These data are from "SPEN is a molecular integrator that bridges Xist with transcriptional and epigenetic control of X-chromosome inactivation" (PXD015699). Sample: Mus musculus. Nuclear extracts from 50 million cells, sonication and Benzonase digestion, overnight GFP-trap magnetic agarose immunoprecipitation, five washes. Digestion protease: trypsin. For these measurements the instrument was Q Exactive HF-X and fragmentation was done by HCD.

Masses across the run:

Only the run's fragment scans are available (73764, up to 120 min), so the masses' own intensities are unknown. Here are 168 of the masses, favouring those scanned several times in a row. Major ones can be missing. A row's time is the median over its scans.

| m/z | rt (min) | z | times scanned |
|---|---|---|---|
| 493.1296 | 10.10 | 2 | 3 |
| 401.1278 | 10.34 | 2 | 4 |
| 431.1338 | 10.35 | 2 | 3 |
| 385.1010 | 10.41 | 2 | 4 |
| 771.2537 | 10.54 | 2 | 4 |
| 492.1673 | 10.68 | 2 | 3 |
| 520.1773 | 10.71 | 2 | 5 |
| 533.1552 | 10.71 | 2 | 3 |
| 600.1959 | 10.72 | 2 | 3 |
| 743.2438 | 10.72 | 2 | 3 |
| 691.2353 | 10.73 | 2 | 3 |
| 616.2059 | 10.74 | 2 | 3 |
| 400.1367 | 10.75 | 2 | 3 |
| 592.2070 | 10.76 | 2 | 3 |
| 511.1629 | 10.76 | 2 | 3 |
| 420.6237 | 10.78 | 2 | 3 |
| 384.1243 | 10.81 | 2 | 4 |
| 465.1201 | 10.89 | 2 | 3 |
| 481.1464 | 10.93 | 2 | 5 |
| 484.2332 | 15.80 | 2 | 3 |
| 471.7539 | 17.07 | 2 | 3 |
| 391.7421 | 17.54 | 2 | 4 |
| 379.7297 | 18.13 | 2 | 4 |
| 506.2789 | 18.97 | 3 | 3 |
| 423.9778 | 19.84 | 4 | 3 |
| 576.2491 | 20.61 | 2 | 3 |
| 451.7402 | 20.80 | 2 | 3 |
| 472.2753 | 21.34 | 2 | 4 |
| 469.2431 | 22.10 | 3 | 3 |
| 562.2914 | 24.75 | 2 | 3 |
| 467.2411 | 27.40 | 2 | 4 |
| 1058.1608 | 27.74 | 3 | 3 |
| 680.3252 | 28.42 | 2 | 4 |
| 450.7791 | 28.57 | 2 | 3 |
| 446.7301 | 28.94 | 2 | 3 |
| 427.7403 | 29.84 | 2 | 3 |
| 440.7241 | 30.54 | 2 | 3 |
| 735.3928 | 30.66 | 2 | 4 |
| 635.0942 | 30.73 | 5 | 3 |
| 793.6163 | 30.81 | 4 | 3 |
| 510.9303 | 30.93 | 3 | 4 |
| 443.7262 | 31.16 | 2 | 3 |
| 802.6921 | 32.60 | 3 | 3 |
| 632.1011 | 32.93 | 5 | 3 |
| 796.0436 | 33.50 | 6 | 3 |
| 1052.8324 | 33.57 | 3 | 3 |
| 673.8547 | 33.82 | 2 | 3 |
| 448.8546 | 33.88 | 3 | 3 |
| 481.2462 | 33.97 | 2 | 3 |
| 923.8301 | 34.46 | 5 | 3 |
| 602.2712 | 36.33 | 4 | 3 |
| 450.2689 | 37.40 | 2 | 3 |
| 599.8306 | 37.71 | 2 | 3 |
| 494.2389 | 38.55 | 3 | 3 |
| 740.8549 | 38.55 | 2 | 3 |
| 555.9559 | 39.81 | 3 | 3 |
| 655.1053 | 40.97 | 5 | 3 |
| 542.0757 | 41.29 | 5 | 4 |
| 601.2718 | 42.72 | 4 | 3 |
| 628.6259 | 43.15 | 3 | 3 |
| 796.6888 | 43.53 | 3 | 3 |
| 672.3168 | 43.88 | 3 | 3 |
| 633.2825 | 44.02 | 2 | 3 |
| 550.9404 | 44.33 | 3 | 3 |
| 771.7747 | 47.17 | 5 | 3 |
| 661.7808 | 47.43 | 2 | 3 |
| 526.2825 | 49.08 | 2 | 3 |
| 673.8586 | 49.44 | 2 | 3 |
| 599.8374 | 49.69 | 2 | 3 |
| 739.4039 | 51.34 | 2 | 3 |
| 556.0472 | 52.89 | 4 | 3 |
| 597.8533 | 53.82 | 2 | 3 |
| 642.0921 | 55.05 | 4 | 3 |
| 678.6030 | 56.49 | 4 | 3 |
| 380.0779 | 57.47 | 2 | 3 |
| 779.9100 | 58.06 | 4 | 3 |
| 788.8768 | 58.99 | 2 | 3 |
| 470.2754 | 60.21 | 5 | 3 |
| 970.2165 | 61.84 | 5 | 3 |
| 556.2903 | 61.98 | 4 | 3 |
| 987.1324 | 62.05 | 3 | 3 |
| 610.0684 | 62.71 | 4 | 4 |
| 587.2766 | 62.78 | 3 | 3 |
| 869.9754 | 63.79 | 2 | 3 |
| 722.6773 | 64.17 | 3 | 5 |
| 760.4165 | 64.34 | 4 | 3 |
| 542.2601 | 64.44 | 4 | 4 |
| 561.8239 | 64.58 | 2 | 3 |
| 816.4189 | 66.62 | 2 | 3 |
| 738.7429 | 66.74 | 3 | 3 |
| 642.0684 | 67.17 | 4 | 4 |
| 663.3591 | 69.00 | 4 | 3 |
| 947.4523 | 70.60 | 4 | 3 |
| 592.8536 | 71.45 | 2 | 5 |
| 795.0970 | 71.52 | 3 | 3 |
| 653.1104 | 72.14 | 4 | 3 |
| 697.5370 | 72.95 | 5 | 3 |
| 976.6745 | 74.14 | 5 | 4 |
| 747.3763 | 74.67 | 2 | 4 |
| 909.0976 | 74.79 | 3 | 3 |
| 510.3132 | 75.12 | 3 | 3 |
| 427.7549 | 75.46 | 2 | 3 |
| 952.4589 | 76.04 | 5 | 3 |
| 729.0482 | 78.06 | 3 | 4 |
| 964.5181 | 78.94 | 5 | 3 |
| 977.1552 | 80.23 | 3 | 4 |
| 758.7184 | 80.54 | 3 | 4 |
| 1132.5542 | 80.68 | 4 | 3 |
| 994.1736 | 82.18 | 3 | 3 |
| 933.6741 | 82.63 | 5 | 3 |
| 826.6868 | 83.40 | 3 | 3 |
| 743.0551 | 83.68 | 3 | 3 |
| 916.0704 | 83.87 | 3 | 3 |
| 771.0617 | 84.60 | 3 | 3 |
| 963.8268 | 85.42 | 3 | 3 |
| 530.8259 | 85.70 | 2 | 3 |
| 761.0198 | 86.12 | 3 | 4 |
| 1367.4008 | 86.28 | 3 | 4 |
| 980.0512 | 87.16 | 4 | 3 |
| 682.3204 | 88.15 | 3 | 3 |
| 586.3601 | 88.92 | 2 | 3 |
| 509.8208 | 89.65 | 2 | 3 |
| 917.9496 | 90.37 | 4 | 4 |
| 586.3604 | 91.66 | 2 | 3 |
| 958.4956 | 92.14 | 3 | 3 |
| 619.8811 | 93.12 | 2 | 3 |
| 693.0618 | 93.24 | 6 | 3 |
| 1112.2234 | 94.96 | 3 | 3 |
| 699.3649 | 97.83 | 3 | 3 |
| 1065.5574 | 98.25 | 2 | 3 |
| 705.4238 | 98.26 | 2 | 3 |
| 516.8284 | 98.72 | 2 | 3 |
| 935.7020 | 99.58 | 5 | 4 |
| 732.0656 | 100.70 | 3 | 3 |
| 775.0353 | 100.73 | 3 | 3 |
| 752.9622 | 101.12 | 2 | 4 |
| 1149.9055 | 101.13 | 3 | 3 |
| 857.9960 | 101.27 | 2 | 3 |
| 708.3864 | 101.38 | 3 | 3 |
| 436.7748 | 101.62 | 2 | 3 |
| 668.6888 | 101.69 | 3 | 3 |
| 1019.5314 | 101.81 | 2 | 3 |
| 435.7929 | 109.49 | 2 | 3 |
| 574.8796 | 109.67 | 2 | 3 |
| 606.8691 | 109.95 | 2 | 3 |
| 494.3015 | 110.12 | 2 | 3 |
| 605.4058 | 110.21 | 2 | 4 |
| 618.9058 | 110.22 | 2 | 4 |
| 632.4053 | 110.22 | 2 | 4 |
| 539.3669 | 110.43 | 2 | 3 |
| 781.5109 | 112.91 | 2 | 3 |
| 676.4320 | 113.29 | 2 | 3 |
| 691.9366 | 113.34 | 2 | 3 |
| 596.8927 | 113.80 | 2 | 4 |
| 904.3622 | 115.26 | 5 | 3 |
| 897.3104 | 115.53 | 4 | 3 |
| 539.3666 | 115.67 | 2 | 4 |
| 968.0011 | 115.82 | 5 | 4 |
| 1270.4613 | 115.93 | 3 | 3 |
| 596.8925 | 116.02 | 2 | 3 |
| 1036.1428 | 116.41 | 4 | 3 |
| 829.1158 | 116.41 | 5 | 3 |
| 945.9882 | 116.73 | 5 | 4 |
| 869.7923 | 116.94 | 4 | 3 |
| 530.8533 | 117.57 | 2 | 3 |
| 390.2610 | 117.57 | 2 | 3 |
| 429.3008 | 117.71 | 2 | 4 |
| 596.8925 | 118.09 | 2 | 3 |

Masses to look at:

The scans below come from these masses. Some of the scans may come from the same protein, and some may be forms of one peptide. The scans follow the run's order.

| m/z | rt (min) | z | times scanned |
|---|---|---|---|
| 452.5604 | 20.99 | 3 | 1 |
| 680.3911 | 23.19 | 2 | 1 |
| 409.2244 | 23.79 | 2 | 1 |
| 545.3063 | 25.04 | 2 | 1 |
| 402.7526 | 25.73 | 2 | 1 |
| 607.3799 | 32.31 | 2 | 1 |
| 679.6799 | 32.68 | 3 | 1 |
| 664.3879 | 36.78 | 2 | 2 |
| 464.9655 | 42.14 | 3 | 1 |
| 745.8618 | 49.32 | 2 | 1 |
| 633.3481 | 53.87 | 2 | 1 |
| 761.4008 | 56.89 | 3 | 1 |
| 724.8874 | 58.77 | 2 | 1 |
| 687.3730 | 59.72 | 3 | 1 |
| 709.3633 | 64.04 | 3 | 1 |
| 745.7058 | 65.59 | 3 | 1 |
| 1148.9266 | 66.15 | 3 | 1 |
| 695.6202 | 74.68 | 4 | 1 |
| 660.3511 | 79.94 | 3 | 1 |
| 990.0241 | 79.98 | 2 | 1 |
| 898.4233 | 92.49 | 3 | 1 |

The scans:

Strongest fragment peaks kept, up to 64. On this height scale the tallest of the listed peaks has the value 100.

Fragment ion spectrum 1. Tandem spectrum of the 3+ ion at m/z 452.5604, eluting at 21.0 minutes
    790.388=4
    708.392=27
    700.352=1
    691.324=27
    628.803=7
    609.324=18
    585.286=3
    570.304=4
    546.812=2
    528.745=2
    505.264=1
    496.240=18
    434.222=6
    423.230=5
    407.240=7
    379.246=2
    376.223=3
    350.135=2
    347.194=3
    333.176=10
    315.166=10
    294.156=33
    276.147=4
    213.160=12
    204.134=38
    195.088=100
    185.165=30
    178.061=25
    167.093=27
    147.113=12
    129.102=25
Annotation:
- 147.113: y1
- 204.134: y2
- 333.176: y3
- 167.093: y3++
- 700.352: y6
- 528.745: y10++
- 585.286: y11++
- 628.803: y12++
- 129.102: y1-H2O
- 315.166: y3-H2O
Proposed peptides:
- VSISPGDHVMEGK (99%)
From: B-cell receptor CD22 (Cd22, P35329)
Probably mixed in: GHVIYEGK/2 at m/z 451.74, with b2 195.088, b3 294.156, b4 407.240, y4 496.240, b5 570.304, y5 609.324, y6 708.392

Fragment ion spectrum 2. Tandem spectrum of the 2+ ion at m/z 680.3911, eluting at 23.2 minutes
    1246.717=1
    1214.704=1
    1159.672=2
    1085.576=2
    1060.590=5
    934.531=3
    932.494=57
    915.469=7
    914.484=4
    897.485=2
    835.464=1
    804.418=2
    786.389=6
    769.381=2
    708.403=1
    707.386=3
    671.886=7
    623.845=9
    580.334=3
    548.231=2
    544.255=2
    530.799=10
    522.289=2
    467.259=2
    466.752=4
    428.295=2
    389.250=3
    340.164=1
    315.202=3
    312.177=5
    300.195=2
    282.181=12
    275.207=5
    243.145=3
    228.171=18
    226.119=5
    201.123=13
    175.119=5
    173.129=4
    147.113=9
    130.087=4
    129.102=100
Annotation:
- 147.113: y1
- 275.207: y2
- 389.250: y3
- 707.386: y6
- 932.494: y8
- 466.752: y8++
- 1060.590: y9
- 530.799: y9++
- 1159.672: y10
- 580.334: y10++
- 623.845: y11++
- 201.123: b2
- 300.195: b3
- 1085.576: b10
- 129.102: y1-H2O
- 130.087: y1-NH3
- 915.469: y8-NH3
- 522.289: y9-NH3++
- 282.181: b3-H2O
- 173.129: a2
- 671.886: prec-NH3++
- 226.119: int. PQ
- 228.171: int. VK
- 243.145: int. NK
- 315.202: int. SVK
- 340.164: int. PQN
- 544.255: int. PQNGF
Proposed peptides:
- ISVKPQNGFNKK (99%)
From: SWI/SNF-related matrix-associated actin-dependent regulator of chromatin subfamily A containing DEAD/H box 1 (Smarcad1, Q04692)

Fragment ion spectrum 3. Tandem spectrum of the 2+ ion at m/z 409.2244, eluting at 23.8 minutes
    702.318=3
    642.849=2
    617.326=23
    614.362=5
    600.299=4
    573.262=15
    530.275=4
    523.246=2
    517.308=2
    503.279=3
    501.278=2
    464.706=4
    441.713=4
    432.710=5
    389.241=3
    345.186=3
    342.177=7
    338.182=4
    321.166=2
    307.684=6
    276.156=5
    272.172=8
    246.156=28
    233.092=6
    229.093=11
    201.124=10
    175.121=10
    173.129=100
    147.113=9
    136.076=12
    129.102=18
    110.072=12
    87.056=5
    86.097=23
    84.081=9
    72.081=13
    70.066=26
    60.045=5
Annotation:
- 147.113: y1
- 276.156: y2
- 389.241: y3
- 503.279: y4
- 617.326: y5
- 201.124: b2
- 129.102: y1-H2O
- 600.299: y5-NH3
- 60.045: a1
- 173.129: a2
- 229.093: int. NN
- 342.177: int. INN
- 84.081: immonium K-NH3
- 86.097: immonium L/I
- 87.056: immonium N
Proposed peptides:
- SINNLEK (99%)
From: SWI/SNF-related matrix-associated actin-dependent regulator of chromatin subfamily A containing DEAD/H box 1 (Smarcad1, Q04692)

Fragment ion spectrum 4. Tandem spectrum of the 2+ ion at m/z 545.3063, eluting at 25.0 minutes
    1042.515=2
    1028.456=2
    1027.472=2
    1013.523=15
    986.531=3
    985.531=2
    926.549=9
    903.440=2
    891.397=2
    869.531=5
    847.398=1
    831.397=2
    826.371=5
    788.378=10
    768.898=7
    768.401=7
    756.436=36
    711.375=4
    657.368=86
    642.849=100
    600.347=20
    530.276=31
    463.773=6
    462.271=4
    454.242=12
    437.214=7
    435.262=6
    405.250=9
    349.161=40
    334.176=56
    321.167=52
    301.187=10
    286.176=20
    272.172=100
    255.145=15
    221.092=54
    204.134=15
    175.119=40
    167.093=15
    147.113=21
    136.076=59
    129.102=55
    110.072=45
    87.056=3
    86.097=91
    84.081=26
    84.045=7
Annotation:
- 147.113: y1
- 204.134: y2
- 600.347: y6
- 657.368: y7
- 756.436: y8
- 435.262: y9++
- 926.549: y10
- 463.773: y10++
- 221.092: b2
- 334.176: b3
- 129.102: y1-H2O
- 454.242: int. PNGKG
- 84.081: immonium K-NH3
- 86.097: immonium L/I
- 87.056: immonium N
- 136.076: immonium Y
Proposed peptides:
- YGLVGPNGKGK (99%)
From: ATP-binding cassette sub-family F member 1 (Abcf1, Q6P542)

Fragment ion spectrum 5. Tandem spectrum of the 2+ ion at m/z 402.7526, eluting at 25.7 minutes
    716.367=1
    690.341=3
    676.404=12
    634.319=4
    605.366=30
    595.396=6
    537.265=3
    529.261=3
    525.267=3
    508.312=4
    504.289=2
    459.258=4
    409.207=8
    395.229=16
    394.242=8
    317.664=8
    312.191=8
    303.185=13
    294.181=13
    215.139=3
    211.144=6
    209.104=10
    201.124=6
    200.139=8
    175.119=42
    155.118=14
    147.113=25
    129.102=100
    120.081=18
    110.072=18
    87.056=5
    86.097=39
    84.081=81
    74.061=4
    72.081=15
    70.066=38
Annotation:
- 147.113: y1
- 294.181: y2
- 395.229: y3
- 508.312: y4
- 605.366: y5
- 303.185: y5++
- 676.404: y6
- 200.139: b2
- 129.102: y1-H2O
- 394.242: prec-NH3++
- 312.191: int. PIT
- 459.258: int. PITF
- 70.066: immonium P
- 74.061: immonium T
- 84.081: immonium K-NH3
- 86.097: immonium L/I
- 120.081: immonium F
Proposed peptides:
- KAPITFK (99%)
From: Rearranged L-myc fusion sequence (Rlf, A2A7F4)

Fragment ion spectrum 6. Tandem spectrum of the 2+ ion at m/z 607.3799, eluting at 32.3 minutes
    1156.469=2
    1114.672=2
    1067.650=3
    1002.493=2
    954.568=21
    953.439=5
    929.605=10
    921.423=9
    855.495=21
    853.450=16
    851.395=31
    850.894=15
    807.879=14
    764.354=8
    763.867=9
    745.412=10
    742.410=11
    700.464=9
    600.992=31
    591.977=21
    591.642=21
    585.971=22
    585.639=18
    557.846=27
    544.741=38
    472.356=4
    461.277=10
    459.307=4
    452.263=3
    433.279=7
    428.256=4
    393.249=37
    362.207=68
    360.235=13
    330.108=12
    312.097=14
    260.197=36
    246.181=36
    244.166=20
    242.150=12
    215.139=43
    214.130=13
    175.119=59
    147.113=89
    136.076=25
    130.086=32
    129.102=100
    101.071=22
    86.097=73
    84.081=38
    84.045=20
Annotation:
- 147.113: y1
- 260.197: y2
- 472.356: y4
- 700.464: y6
- 929.605: y8
- 1114.672: y10
- 557.846: y10++
- 742.410: b7
- 855.495: b8
- 428.256: b8++
- 954.568: b9
- 1067.650: b10
- 130.086: y1-NH3
- 129.102: a2
- 84.045: immonium E-H2O
- 84.081: immonium K-NH3
- 86.097: immonium L/I
- 101.071: immonium Q
Proposed peptides:
- VGQTKEVLVIK (99%)
From: SWI/SNF-related matrix-associated actin-dependent regulator of chromatin subfamily A containing DEAD/H box 1 (Smarcad1, Q04692)

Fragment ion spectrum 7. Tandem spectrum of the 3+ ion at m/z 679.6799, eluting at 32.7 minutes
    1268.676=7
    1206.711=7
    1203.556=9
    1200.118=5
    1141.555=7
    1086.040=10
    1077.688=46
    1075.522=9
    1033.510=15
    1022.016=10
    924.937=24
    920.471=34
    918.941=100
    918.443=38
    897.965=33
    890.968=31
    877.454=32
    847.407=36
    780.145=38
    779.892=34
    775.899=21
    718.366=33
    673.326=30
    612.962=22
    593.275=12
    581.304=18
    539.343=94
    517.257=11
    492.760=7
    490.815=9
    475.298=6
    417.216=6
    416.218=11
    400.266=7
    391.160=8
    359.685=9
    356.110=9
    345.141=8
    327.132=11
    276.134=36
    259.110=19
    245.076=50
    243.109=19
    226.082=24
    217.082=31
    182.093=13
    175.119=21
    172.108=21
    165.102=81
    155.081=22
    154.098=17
Annotation:
- 400.266: y3
- 490.815: y8++
- 1077.688: y9
- 539.343: y9++
- 1206.711: y10
- 897.965: y15++
- 243.109: b2
- 226.082: b2-NH3
Proposed peptides:
- NQDEESQEPPELLKRPK (90%)
From: ATP-binding cassette sub-family F member 1 (Abcf1, Q6P542)

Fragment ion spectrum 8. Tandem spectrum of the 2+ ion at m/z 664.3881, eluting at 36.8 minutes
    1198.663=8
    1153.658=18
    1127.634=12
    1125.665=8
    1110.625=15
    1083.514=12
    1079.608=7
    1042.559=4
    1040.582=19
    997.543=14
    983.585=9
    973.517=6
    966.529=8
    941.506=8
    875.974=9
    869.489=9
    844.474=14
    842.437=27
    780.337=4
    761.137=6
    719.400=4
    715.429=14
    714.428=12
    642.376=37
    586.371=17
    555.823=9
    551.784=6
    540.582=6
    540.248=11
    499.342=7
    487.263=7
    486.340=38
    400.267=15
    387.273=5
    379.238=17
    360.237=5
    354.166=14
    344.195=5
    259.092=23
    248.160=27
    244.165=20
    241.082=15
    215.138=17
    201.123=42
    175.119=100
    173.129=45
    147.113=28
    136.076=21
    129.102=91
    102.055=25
Annotation:
- 175.119: y1
- 387.273: y3
- 486.340: y4
- 379.238: y6++
- 201.123: b2
- 842.437: b7
- 941.506: b8
- 1040.582: b9
- 1153.658: b10
- 869.489: y7-NH3
- 997.543: y8-NH3
- 1110.625: y9-NH3
- 555.823: y9-NH3++
- 173.129: a2
- 1125.665: a10
- 102.055: immonium E
Proposed peptides:
- TVIQERDVVIR (99%)
From: SWI/SNF-related matrix-associated actin-dependent regulator of chromatin subfamily A containing DEAD/H box 1 (Smarcad1, Q04692)

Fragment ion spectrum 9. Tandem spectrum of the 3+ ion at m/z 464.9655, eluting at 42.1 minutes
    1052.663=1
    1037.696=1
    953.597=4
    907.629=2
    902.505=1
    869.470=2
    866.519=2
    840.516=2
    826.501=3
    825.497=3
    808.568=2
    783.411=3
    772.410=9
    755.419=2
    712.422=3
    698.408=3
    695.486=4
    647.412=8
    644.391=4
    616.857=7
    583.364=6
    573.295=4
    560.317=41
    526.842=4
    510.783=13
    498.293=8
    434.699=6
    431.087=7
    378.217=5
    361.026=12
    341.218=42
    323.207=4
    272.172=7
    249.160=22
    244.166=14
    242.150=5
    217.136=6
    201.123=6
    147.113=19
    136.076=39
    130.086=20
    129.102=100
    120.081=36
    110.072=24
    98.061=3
Annotation:
- 147.113: y1
- 244.166: y2
- 341.218: y3
- 695.486: y6
- 808.568: y7
- 907.629: y8
- 583.364: y10++
- 647.412: y11++
- 698.408: b6
- 826.501: b7
- 1052.663: b9
- 526.842: b9++
- 129.102: y1-H2O
- 130.086: y1-NH3
- 323.207: y3-H2O
Proposed peptides:
- VKEEVLKLLPPK (99%)
From: SWI/SNF-related matrix-associated actin-dependent regulator of chromatin subfamily A containing DEAD/H box 1 (Smarcad1, Q04692)

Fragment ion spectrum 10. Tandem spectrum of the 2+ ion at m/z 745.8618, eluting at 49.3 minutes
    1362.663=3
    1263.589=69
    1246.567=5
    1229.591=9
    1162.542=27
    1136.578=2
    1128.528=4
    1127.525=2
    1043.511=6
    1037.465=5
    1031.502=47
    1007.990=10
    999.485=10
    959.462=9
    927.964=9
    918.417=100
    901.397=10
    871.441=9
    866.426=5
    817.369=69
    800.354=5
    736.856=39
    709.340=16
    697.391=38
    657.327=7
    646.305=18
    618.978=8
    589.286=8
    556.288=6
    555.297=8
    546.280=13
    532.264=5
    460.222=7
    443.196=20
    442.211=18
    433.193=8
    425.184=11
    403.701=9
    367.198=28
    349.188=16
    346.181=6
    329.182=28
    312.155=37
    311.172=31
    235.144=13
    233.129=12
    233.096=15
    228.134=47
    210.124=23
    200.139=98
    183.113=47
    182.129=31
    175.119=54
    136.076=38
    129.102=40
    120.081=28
Annotation:
- 175.119: y1
- 532.264: y4
- 589.286: y5
- 646.305: y6
- 817.369: y8
- 918.417: y9
- 1031.502: y10
- 1162.542: y11
- 1263.589: y12
- 1362.663: y13
- 228.134: b2
- 329.182: b3
- 460.222: b4
- 959.462: b10
- 901.397: y9-NH3
- 1246.567: y12-NH3
- 210.124: b2-H2O
- 311.172: b3-H2O
- 312.155: b3-NH3
- 442.211: b4-H2O
- 443.196: b4-NH3
- 555.297: b5-H2O
- 657.327: b6-NH3
- 200.139: a2
- 736.856: prec-H2O++
- 233.096: int. TM
- 346.181: int. TML
Proposed peptides:
- QVTMLTGNGGGWNR (99%)
From: SWI/SNF-related matrix-associated actin-dependent regulator of chromatin subfamily A containing DEAD/H box 1 (Smarcad1, Q04692)

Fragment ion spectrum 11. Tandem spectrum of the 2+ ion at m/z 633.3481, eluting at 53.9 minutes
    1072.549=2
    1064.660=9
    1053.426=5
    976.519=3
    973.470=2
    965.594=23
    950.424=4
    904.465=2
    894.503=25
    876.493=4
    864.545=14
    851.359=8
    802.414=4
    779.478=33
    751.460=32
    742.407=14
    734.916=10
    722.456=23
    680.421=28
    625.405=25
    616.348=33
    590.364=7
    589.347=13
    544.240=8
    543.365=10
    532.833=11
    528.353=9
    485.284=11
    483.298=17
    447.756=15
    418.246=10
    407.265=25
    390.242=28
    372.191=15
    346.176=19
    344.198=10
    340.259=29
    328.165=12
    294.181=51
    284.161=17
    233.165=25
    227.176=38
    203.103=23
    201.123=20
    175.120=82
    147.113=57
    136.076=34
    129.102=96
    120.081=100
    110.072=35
Annotation:
- 147.113: y1
- 528.353: y5
- 625.405: y6
- 722.456: y7
- 779.478: y8
- 390.242: y8++
- 894.503: y9
- 447.756: y9++
- 372.191: b3
- 544.240: b5
- 129.102: y1-H2O
- 876.493: y9-H2O
- 973.470: b10-H2O
- 344.198: a3
- 120.081: immonium F
Proposed peptides:
- [-17.0265]-QFIDGPPGPVKK (99%)
From: Rac GTPase-activating protein 1 (Racgap1, Q9WVM1)

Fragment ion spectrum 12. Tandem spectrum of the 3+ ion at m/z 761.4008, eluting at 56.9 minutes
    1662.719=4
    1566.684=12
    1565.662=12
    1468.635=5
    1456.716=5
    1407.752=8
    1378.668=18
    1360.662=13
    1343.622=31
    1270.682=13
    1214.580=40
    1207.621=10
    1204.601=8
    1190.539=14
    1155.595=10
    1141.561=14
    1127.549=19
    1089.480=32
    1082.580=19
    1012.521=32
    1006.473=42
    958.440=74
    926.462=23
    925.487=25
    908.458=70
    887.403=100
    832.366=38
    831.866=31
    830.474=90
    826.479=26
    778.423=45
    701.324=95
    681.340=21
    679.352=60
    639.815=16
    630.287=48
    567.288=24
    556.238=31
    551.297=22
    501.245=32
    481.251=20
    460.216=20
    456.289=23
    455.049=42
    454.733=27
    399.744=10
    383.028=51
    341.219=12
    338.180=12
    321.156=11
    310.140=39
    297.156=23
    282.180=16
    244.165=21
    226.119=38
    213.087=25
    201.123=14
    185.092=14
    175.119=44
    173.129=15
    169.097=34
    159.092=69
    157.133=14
Annotation:
- 175.119: y1
- 551.297: y4
- 679.352: y5
- 778.423: y6
- 925.487: y7
- 1012.521: y8
- 1127.549: y9
- 1214.580: y10
- 1343.622: y11
- 1456.716: y12
- 826.479: b7
- 908.458: y7-NH3
- 454.733: y7-NH3++
Proposed peptides:
- RVKEIEAIESDSFVQQTFR (99%)
From: Serine/Arginine-related protein 53 (Rsrc1, Q9DBU6)
Probably mixed in: KQSHPTSAAPQASSPPDYTMAWAEYYR/4 at m/z 760.85, with y2 338.180, b4 481.251, y3 501.245, y4 630.287, y5 701.324, y6 887.403, y7 958.440, y8 1089.480, y9 1190.539, b12 1204.601, b14 1378.668, y13 1662.719

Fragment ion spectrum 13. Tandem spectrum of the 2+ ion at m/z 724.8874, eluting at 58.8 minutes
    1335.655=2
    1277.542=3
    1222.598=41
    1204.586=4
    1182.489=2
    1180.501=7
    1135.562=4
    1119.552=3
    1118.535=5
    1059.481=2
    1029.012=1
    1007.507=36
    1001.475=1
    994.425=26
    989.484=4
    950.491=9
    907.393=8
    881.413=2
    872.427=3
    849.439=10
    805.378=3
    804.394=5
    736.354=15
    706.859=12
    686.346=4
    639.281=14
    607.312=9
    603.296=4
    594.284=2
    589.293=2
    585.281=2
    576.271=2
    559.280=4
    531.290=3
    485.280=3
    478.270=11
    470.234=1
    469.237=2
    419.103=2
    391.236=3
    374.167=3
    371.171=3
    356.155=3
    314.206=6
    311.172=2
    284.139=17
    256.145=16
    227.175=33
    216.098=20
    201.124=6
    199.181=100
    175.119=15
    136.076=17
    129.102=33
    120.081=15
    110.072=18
Annotation:
- 391.236: y3
- 478.270: y4
- 607.312: y5
- 736.354: y6
- 849.439: y7
- 950.491: y8
- 1007.507: y9
- 1135.562: y10
- 1222.598: y11
- 227.175: b2
- 314.206: b3
- 129.102: y1-H2O
- 1118.535: y10-NH3
- 559.280: y10-H2O++
- 1204.586: y11-H2O
- 199.181: a2
- 201.124: int. IS
- 216.098: int. SQ
- 374.167: int. SQGT
Proposed peptides:
- LISQGTIEESMLK (99%)
From: SWI/SNF-related matrix-associated actin-dependent regulator of chromatin subfamily A containing DEAD/H box 1 (Smarcad1, Q04692)
Probably mixed in: GLPWSCSADEVQR/2 at m/z 724.34, with y1 175.119, y4 531.290, y8 907.393, y9 994.425, y10 1180.501

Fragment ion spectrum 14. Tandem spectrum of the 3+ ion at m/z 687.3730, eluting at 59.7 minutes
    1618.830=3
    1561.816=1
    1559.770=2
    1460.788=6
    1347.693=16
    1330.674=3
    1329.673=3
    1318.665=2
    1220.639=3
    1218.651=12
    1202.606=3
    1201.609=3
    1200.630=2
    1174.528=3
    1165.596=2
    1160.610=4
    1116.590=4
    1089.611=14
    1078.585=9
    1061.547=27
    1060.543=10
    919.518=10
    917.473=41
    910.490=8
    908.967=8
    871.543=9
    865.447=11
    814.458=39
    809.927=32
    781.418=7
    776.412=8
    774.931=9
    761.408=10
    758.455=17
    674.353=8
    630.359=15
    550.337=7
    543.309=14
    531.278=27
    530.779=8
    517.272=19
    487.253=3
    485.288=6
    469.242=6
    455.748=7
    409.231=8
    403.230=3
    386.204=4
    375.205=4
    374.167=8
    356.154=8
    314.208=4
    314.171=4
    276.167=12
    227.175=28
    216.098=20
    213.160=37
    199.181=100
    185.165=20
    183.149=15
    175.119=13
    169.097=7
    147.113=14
Compared with scan 13, the neutral mass is about 611.34 Da heavier. Shared peaks include that scan's b2 and b3. Moved by the same mass: that scan's y4 to 1089.611 (y9 here), y5 to 1218.651 (y10 here), y6 to 1347.693 (y11 here), y7 to 1460.788 (y12 here), y8 to 1561.816 (y13 here).
Annotation:
- 147.113: y1
- 403.230: y3
- 517.272: y4
- 630.359: y5
- 758.455: y6
- 871.543: y7
- 1089.611: y9
- 1218.651: y10
- 1347.693: y11
- 674.353: y11++
- 1460.788: y12
- 1561.816: y13
- 781.418: y13++
- 1618.830: y14
- 809.927: y14++
- 917.473: y16++
- 227.175: b2
- 314.208: b3
- 386.204: y3-NH3
- 1200.630: y10-H2O
- 1329.673: y11-H2O
- 1330.674: y11-NH3
- 865.447: y15-NH3++
- 908.967: y16-NH3++
- 199.181: a2
- 216.098: int. SQ
- 374.167: int. SQGT
Proposed peptides:
- LISQGTIEESMLKINQQK (99%)
From: SWI/SNF-related matrix-associated actin-dependent regulator of chromatin subfamily A containing DEAD/H box 1 (Smarcad1, Q04692)

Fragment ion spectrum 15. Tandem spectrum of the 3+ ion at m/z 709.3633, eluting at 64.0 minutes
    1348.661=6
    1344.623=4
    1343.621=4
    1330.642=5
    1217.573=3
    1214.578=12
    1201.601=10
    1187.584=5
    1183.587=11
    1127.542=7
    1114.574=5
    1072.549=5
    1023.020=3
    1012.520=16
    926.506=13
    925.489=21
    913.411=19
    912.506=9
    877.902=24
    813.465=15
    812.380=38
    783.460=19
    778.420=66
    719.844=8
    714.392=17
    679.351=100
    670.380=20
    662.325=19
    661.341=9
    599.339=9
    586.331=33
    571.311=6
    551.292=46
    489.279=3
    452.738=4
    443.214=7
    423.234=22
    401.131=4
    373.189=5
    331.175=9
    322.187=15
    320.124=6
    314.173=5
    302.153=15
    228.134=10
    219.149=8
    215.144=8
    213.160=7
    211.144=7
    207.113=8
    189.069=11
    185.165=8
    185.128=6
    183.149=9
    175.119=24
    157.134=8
Compared with scan 12, this peptide measures about 156.11 Da lighter. The peaks in common include scan 12's y4, y5, y6, y7, y8, y9, y10 and y11. Shifted by that mass: that scan's b7 to 670.380 (b6 here).
Annotation:
- 175.119: y1
- 322.187: y2
- 423.234: y3
- 551.292: y4
- 679.351: y5
- 778.420: y6
- 925.489: y7
- 1012.520: y8
- 1127.542: y9
- 1214.578: y10
- 1343.621: y11
- 599.339: b5
- 670.380: b6
- 783.460: b7
- 912.506: b8
- 1201.601: b11
- 1348.661: b12
- 661.341: y5-H2O
- 662.325: y5-NH3
- 331.175: y5-H2O++
- 719.844: y12-H2O++
- 211.144: b2-NH3
- 1183.587: b11-H2O
- 1330.642: b12-H2O
- 157.134: int. AI-CO
- 185.128: int. AI
- 228.134: int. VQ
- 314.173: int. IEA
- 443.214: int. EIEA
- 1344.623: y11 M+1
Proposed peptides:
- VKEIEAIESDSFVQQTFR (99%)
From: Serine/Arginine-related protein 53 (Rsrc1, Q9DBU6)

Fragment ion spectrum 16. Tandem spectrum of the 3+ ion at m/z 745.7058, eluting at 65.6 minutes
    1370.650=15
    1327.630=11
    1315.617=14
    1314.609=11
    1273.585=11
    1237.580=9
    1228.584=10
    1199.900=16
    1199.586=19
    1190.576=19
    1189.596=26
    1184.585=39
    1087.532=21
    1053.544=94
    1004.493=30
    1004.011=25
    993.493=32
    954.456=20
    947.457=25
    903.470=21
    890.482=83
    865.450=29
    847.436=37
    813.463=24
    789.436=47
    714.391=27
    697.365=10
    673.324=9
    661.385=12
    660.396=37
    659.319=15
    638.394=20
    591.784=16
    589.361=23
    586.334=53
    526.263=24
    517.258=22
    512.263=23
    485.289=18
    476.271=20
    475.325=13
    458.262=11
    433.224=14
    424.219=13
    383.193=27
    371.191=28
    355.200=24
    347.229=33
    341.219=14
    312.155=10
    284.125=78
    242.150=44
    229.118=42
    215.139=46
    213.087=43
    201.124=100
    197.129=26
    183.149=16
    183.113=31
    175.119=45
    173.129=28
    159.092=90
Annotation:
- 347.229: y3
- 476.271: y4
- 589.361: y5
- 660.396: y6
- 789.436: y7
- 890.482: y8
- 1053.544: y9
- 1184.585: y10
- 947.457: y15++
- 229.118: b2
- 865.450: b7
- 433.224: b7++
- 526.263: b8++
- 591.784: b9++
- 458.262: y4-H2O
- 847.436: b7-H2O
- 424.219: b7-H2O++
- 517.258: b8-H2O++
- 201.124: a2
- 159.092: immonium W
Proposed peptides:
- EVLKEHEWMYTEALESLK (99%)
From: SWI/SNF-related matrix-associated actin-dependent regulator of chromatin subfamily A containing DEAD/H box 1 (Smarcad1, Q04692)

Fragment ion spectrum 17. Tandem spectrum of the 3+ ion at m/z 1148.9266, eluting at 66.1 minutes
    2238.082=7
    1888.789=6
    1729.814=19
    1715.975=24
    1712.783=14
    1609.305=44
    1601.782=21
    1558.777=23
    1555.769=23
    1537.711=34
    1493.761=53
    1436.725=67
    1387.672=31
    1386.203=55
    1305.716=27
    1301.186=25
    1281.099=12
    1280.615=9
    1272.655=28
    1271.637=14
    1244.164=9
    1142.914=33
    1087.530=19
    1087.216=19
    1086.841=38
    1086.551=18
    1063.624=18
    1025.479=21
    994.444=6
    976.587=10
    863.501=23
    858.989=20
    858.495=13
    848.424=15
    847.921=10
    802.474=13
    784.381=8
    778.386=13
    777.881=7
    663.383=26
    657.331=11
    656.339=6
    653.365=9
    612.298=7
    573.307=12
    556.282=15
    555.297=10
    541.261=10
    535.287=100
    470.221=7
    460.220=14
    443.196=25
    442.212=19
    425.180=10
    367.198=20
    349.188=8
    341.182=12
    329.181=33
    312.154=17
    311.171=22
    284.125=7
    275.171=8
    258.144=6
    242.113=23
Annotation:
- 275.171: y2
- 535.287: y4
- 663.383: y5
- 863.501: y7
- 976.587: y8
- 1063.624: y9
- 1305.716: y11
- 653.365: y11++
- 1715.975: y15
- 858.495: y15++
- 1386.203: y25++
- 1436.725: y26++
- 1558.777: y28++
- 1609.305: y29++
- 329.181: b3
- 460.220: b4
- 573.307: b5
- 1729.814: b16
- 258.144: y2-NH3
- 311.171: b3-H2O
- 312.154: b3-NH3
- 442.212: b4-H2O
- 443.196: b4-NH3
- 555.297: b5-H2O
- 556.282: b5-NH3
- 656.339: b6-H2O
- 657.331: b6-NH3
- 1712.783: b16-NH3
- 1142.914: prec-H2O+++
Proposed peptides:
- QVTMLTGNGGGWNREQPSLLNQSLSLKPYQK (90%)
From: SWI/SNF-related matrix-associated actin-dependent regulator of chromatin subfamily A containing DEAD/H box 1 (Smarcad1, Q04692)

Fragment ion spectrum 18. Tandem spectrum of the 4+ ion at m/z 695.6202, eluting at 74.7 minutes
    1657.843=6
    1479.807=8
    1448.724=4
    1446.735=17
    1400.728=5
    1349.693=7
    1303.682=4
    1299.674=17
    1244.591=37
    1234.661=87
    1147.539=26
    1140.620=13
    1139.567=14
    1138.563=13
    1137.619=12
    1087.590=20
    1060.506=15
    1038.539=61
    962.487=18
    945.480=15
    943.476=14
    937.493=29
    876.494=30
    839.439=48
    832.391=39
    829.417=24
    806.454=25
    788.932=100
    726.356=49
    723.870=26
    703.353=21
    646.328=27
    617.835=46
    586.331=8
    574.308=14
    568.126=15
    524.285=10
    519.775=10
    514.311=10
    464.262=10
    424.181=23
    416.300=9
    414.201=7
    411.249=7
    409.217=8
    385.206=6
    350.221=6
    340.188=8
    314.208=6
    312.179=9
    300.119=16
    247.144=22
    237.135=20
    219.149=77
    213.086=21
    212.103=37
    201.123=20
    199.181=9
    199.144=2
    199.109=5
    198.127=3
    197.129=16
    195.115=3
Annotation:
- 416.300: y3
- 806.454: y6
- 937.493: y7
- 1038.539: y8
- 519.775: y8++
- 1137.619: y9
- 1234.661: y10
- 617.835: y10++
- 1349.693: y11
- 1446.735: y12
- 723.870: y12++
- 1657.843: y14
- 829.417: y14++
- 247.144: b2
- 219.149: a2
- 314.208: int. TIV
- 409.217: int. VAHT
- 424.181: int. PNPD
Proposed peptides:
- VFGPTIVAHTVPNPDPVTMFQDIKR (90%)
From: Rac GTPase-activating protein 1 (Racgap1, Q9WVM1)
Probably mixed in: HVINFDLPSDIEEYVHR/3 at m/z 695.01, with b2 237.135, y2 312.179, b3 350.221, y3 411.249, b4 464.262, y4 574.308, y5 703.353, b6 726.356, y6 832.391, b7 839.439, y7 945.480, y8 1060.506, y9 1147.539, y10 1244.591

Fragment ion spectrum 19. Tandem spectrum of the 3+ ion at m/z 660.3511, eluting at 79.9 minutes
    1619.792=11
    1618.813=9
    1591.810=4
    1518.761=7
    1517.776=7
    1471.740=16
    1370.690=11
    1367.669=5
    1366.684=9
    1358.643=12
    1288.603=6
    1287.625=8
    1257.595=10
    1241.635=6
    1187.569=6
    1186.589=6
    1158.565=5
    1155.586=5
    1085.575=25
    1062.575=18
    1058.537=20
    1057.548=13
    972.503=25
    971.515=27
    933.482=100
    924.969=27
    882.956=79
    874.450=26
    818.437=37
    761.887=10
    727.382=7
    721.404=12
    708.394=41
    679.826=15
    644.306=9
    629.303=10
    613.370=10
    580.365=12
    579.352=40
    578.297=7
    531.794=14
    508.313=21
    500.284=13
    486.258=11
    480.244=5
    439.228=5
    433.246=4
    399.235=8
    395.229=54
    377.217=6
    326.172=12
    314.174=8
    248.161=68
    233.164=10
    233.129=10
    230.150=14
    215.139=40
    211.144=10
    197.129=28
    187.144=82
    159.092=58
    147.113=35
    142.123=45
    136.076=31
Annotation:
- 147.113: y1
- 248.161: y2
- 395.229: y3
- 508.313: y4
- 579.352: y5
- 708.394: y6
- 1366.684: y11
- 761.887: y12++
- 818.437: y13++
- 882.956: y14++
- 933.482: y15++
- 215.139: b2
- 613.370: b5
- 1085.575: b9
- 1471.740: b12
- 230.150: y2-H2O
- 377.217: y3-H2O
- 439.228: y7-NH3++
- 874.450: y14-NH3++
- 924.969: y15-NH3++
- 197.129: b2-H2O
- 326.172: b3-H2O
- 187.144: a2
- 314.174: int. EAL
- 399.235: int. ELR
- 433.246: int. ALFT
- 500.284: int. TELR
- 159.092: immonium W
Proposed peptides:
- ITELRPFNNWEALFTK (99%)
From: SWI/SNF-related matrix-associated actin-dependent regulator of chromatin subfamily A containing DEAD/H box 1 (Smarcad1, Q04692)

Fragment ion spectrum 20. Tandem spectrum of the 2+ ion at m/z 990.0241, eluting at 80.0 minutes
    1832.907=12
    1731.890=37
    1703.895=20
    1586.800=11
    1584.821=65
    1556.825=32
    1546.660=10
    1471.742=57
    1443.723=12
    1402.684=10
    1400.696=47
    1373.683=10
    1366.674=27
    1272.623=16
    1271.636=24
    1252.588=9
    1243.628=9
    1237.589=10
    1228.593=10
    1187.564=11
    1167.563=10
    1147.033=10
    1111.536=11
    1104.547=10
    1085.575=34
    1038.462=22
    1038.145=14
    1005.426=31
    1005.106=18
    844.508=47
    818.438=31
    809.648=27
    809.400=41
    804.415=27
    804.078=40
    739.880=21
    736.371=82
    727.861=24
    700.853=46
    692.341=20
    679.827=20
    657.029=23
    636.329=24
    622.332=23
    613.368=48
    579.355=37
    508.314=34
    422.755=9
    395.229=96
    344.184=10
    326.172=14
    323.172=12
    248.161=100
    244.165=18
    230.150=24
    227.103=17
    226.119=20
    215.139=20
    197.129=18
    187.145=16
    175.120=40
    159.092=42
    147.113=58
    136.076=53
The same neutral mass as scan 19, in a different charge state and at about the same time. Shared peaks include scan 19's b12, y1, y2, y3, y4, y5, y11 and y13++.
Annotation:
- 147.113: y1
- 248.161: y2
- 395.229: y3
- 508.314: y4
- 579.355: y5
- 1366.674: y11
- 818.438: y13++
- 215.139: b2
- 344.184: b3
- 613.368: b5
- 1085.575: b9
- 636.329: b10++
- 1400.696: b11
- 700.853: b11++
- 1471.742: b12
- 736.371: b12++
- 1584.821: b13
- 1731.890: b14
- 230.150: y2-H2O
- 1104.547: y9-H2O
- 197.129: b2-H2O
- 326.172: b3-H2O
- 692.341: b11-NH3++
- 727.861: b12-NH3++
- 187.145: a2
- 1556.825: a13
- 1703.895: a14
- 159.092: immonium W
Proposed peptides:
- ITELRPFNNWEALFTK (99%)
From: SWI/SNF-related matrix-associated actin-dependent regulator of chromatin subfamily A containing DEAD/H box 1 (Smarcad1, Q04692)

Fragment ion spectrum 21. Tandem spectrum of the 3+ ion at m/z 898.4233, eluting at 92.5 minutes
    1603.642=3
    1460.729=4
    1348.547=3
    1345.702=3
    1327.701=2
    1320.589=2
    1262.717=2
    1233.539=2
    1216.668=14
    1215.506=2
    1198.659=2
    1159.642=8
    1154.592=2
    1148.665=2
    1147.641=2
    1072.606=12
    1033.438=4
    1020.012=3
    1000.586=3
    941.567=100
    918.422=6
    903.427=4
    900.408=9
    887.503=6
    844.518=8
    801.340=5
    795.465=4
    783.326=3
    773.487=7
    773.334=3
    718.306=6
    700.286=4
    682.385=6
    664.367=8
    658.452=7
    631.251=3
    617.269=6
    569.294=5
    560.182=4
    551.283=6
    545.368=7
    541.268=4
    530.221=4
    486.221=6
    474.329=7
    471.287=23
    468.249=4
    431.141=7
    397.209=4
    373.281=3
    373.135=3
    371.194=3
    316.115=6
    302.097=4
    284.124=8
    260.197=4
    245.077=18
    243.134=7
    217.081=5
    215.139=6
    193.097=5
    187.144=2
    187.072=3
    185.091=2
Annotation:
- 260.197: y2
- 373.281: y3
- 187.144: y3++
- 474.329: y4
- 545.368: y5
- 658.452: y6
- 773.487: y7
- 844.518: y8
- 941.567: y9
- 471.287: y9++
- 1072.606: y10
- 1159.642: y11
- 1216.668: y12
- 1345.702: y13
- 1460.729: y14
- 243.134: b2
- 371.194: b3
- 486.221: b4
- 617.269: b5
- 718.306: b6
- 918.422: b8
- 1033.438: b9
- 1233.539: b11
- 1348.547: b12
- 1198.659: y12-H2O
- 1327.701: y13-H2O
- 801.340: b7-H2O
- 900.408: b8-H2O
- 1215.506: b11-H2O
- 1603.642: b15-H2O
- 215.139: a2
- 187.072: int. AD
- 217.081: int. DE-CO
- 245.077: int. DE
- 284.124: int. PAD
- 302.097: int. DEG
- 316.115: int. DEA
- 373.135: int. EQD
- 397.209: int. PADI
- 431.141: int. DEAD
- 468.249: int. PADIA
- 569.294: int. PADIAT
Proposed peptides:
- LEQDMTTVDEADEGSMPADIATLLK (99%)
From: SWI/SNF-related matrix-associated actin-dependent regulator of chromatin subfamily A containing DEAD/H box 1 (Smarcad1, Q04692)

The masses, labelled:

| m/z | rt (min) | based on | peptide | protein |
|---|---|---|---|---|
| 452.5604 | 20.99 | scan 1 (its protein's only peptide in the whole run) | VSISPGDHVMEGK | Cd22 (rests on one peptide) |
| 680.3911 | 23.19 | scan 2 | ISVKPQNGFNKK | Smarcad1 |
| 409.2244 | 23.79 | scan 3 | SINNLEK | Smarcad1 |
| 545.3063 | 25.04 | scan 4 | YGLVGPNGKGK | Abcf1 |
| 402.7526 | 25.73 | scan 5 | KAPITFK | Rlf |
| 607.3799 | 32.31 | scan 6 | VGQTKEVLVIK | Smarcad1 |
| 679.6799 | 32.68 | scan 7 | NQDEESQEPPELLKRPK | Abcf1 |
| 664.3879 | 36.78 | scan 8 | TVIQERDVVIR | Smarcad1 |
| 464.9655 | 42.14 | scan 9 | VKEEVLKLLPPK | Smarcad1 |
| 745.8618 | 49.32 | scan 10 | QVTMLTGNGGGWNR | Smarcad1 |
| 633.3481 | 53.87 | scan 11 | [-17.0265]-QFIDGPPGPVKK | Racgap1 |
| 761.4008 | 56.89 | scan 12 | RVKEIEAIESDSFVQQTFR | Rsrc1 |
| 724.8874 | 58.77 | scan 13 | LISQGTIEESMLK | Smarcad1 |
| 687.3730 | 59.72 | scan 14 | LISQGTIEESMLKINQQK | Smarcad1 |
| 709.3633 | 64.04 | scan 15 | VKEIEAIESDSFVQQTFR | Rsrc1 |
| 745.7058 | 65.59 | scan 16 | EVLKEHEWMYTEALESLK | Smarcad1 |
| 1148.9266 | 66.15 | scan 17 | QVTMLTGNGGGWNREQPSLLNQSLSLKPYQK | Smarcad1 |
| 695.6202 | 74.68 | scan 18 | VFGPTIVAHTVPNPDPVTMFQDIKR | Racgap1 |
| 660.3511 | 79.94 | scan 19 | ITELRPFNNWEALFTK | Smarcad1 |
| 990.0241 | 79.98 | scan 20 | ITELRPFNNWEALFTK | Smarcad1 |
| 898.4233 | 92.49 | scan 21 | LEQDMTTVDEADEGSMPADIATLLK | Smarcad1 |

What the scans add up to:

- Scans 2, 3, 6, 8, 9, 10, 13, 14, 16, 17, 19, 20 and 21: 12 peptides of SWI/SNF-related matrix-associated actin-dependent regulator of chromatin subfamily A containing DEAD/H box 1 (Smarcad1, Q04692). These scans cover residues 269-286, 327-338, 410-425, 442-452, 467-497, 718-729, 756-762, 961-989 and 992-1016 of its 1021 residues.
- Scans 4 and 7: 2 peptides of ATP-binding cassette sub-family F member 1 (Abcf1, Q6P542). These scans cover residues 324-334 and 582-598 of its 837 residues.
- Scans 11 and 18: 2 peptides of Rac GTPase-activating protein 1 (Racgap1, Q9WVM1). These scans cover residues 190-201 and 500-524 of its 628 residues.
- Scans 12 and 15: 2 peptides of Serine/Arginine-related protein 53 (Rsrc1, Q9DBU6). These scans cover residues 228-246 of its 334 residues.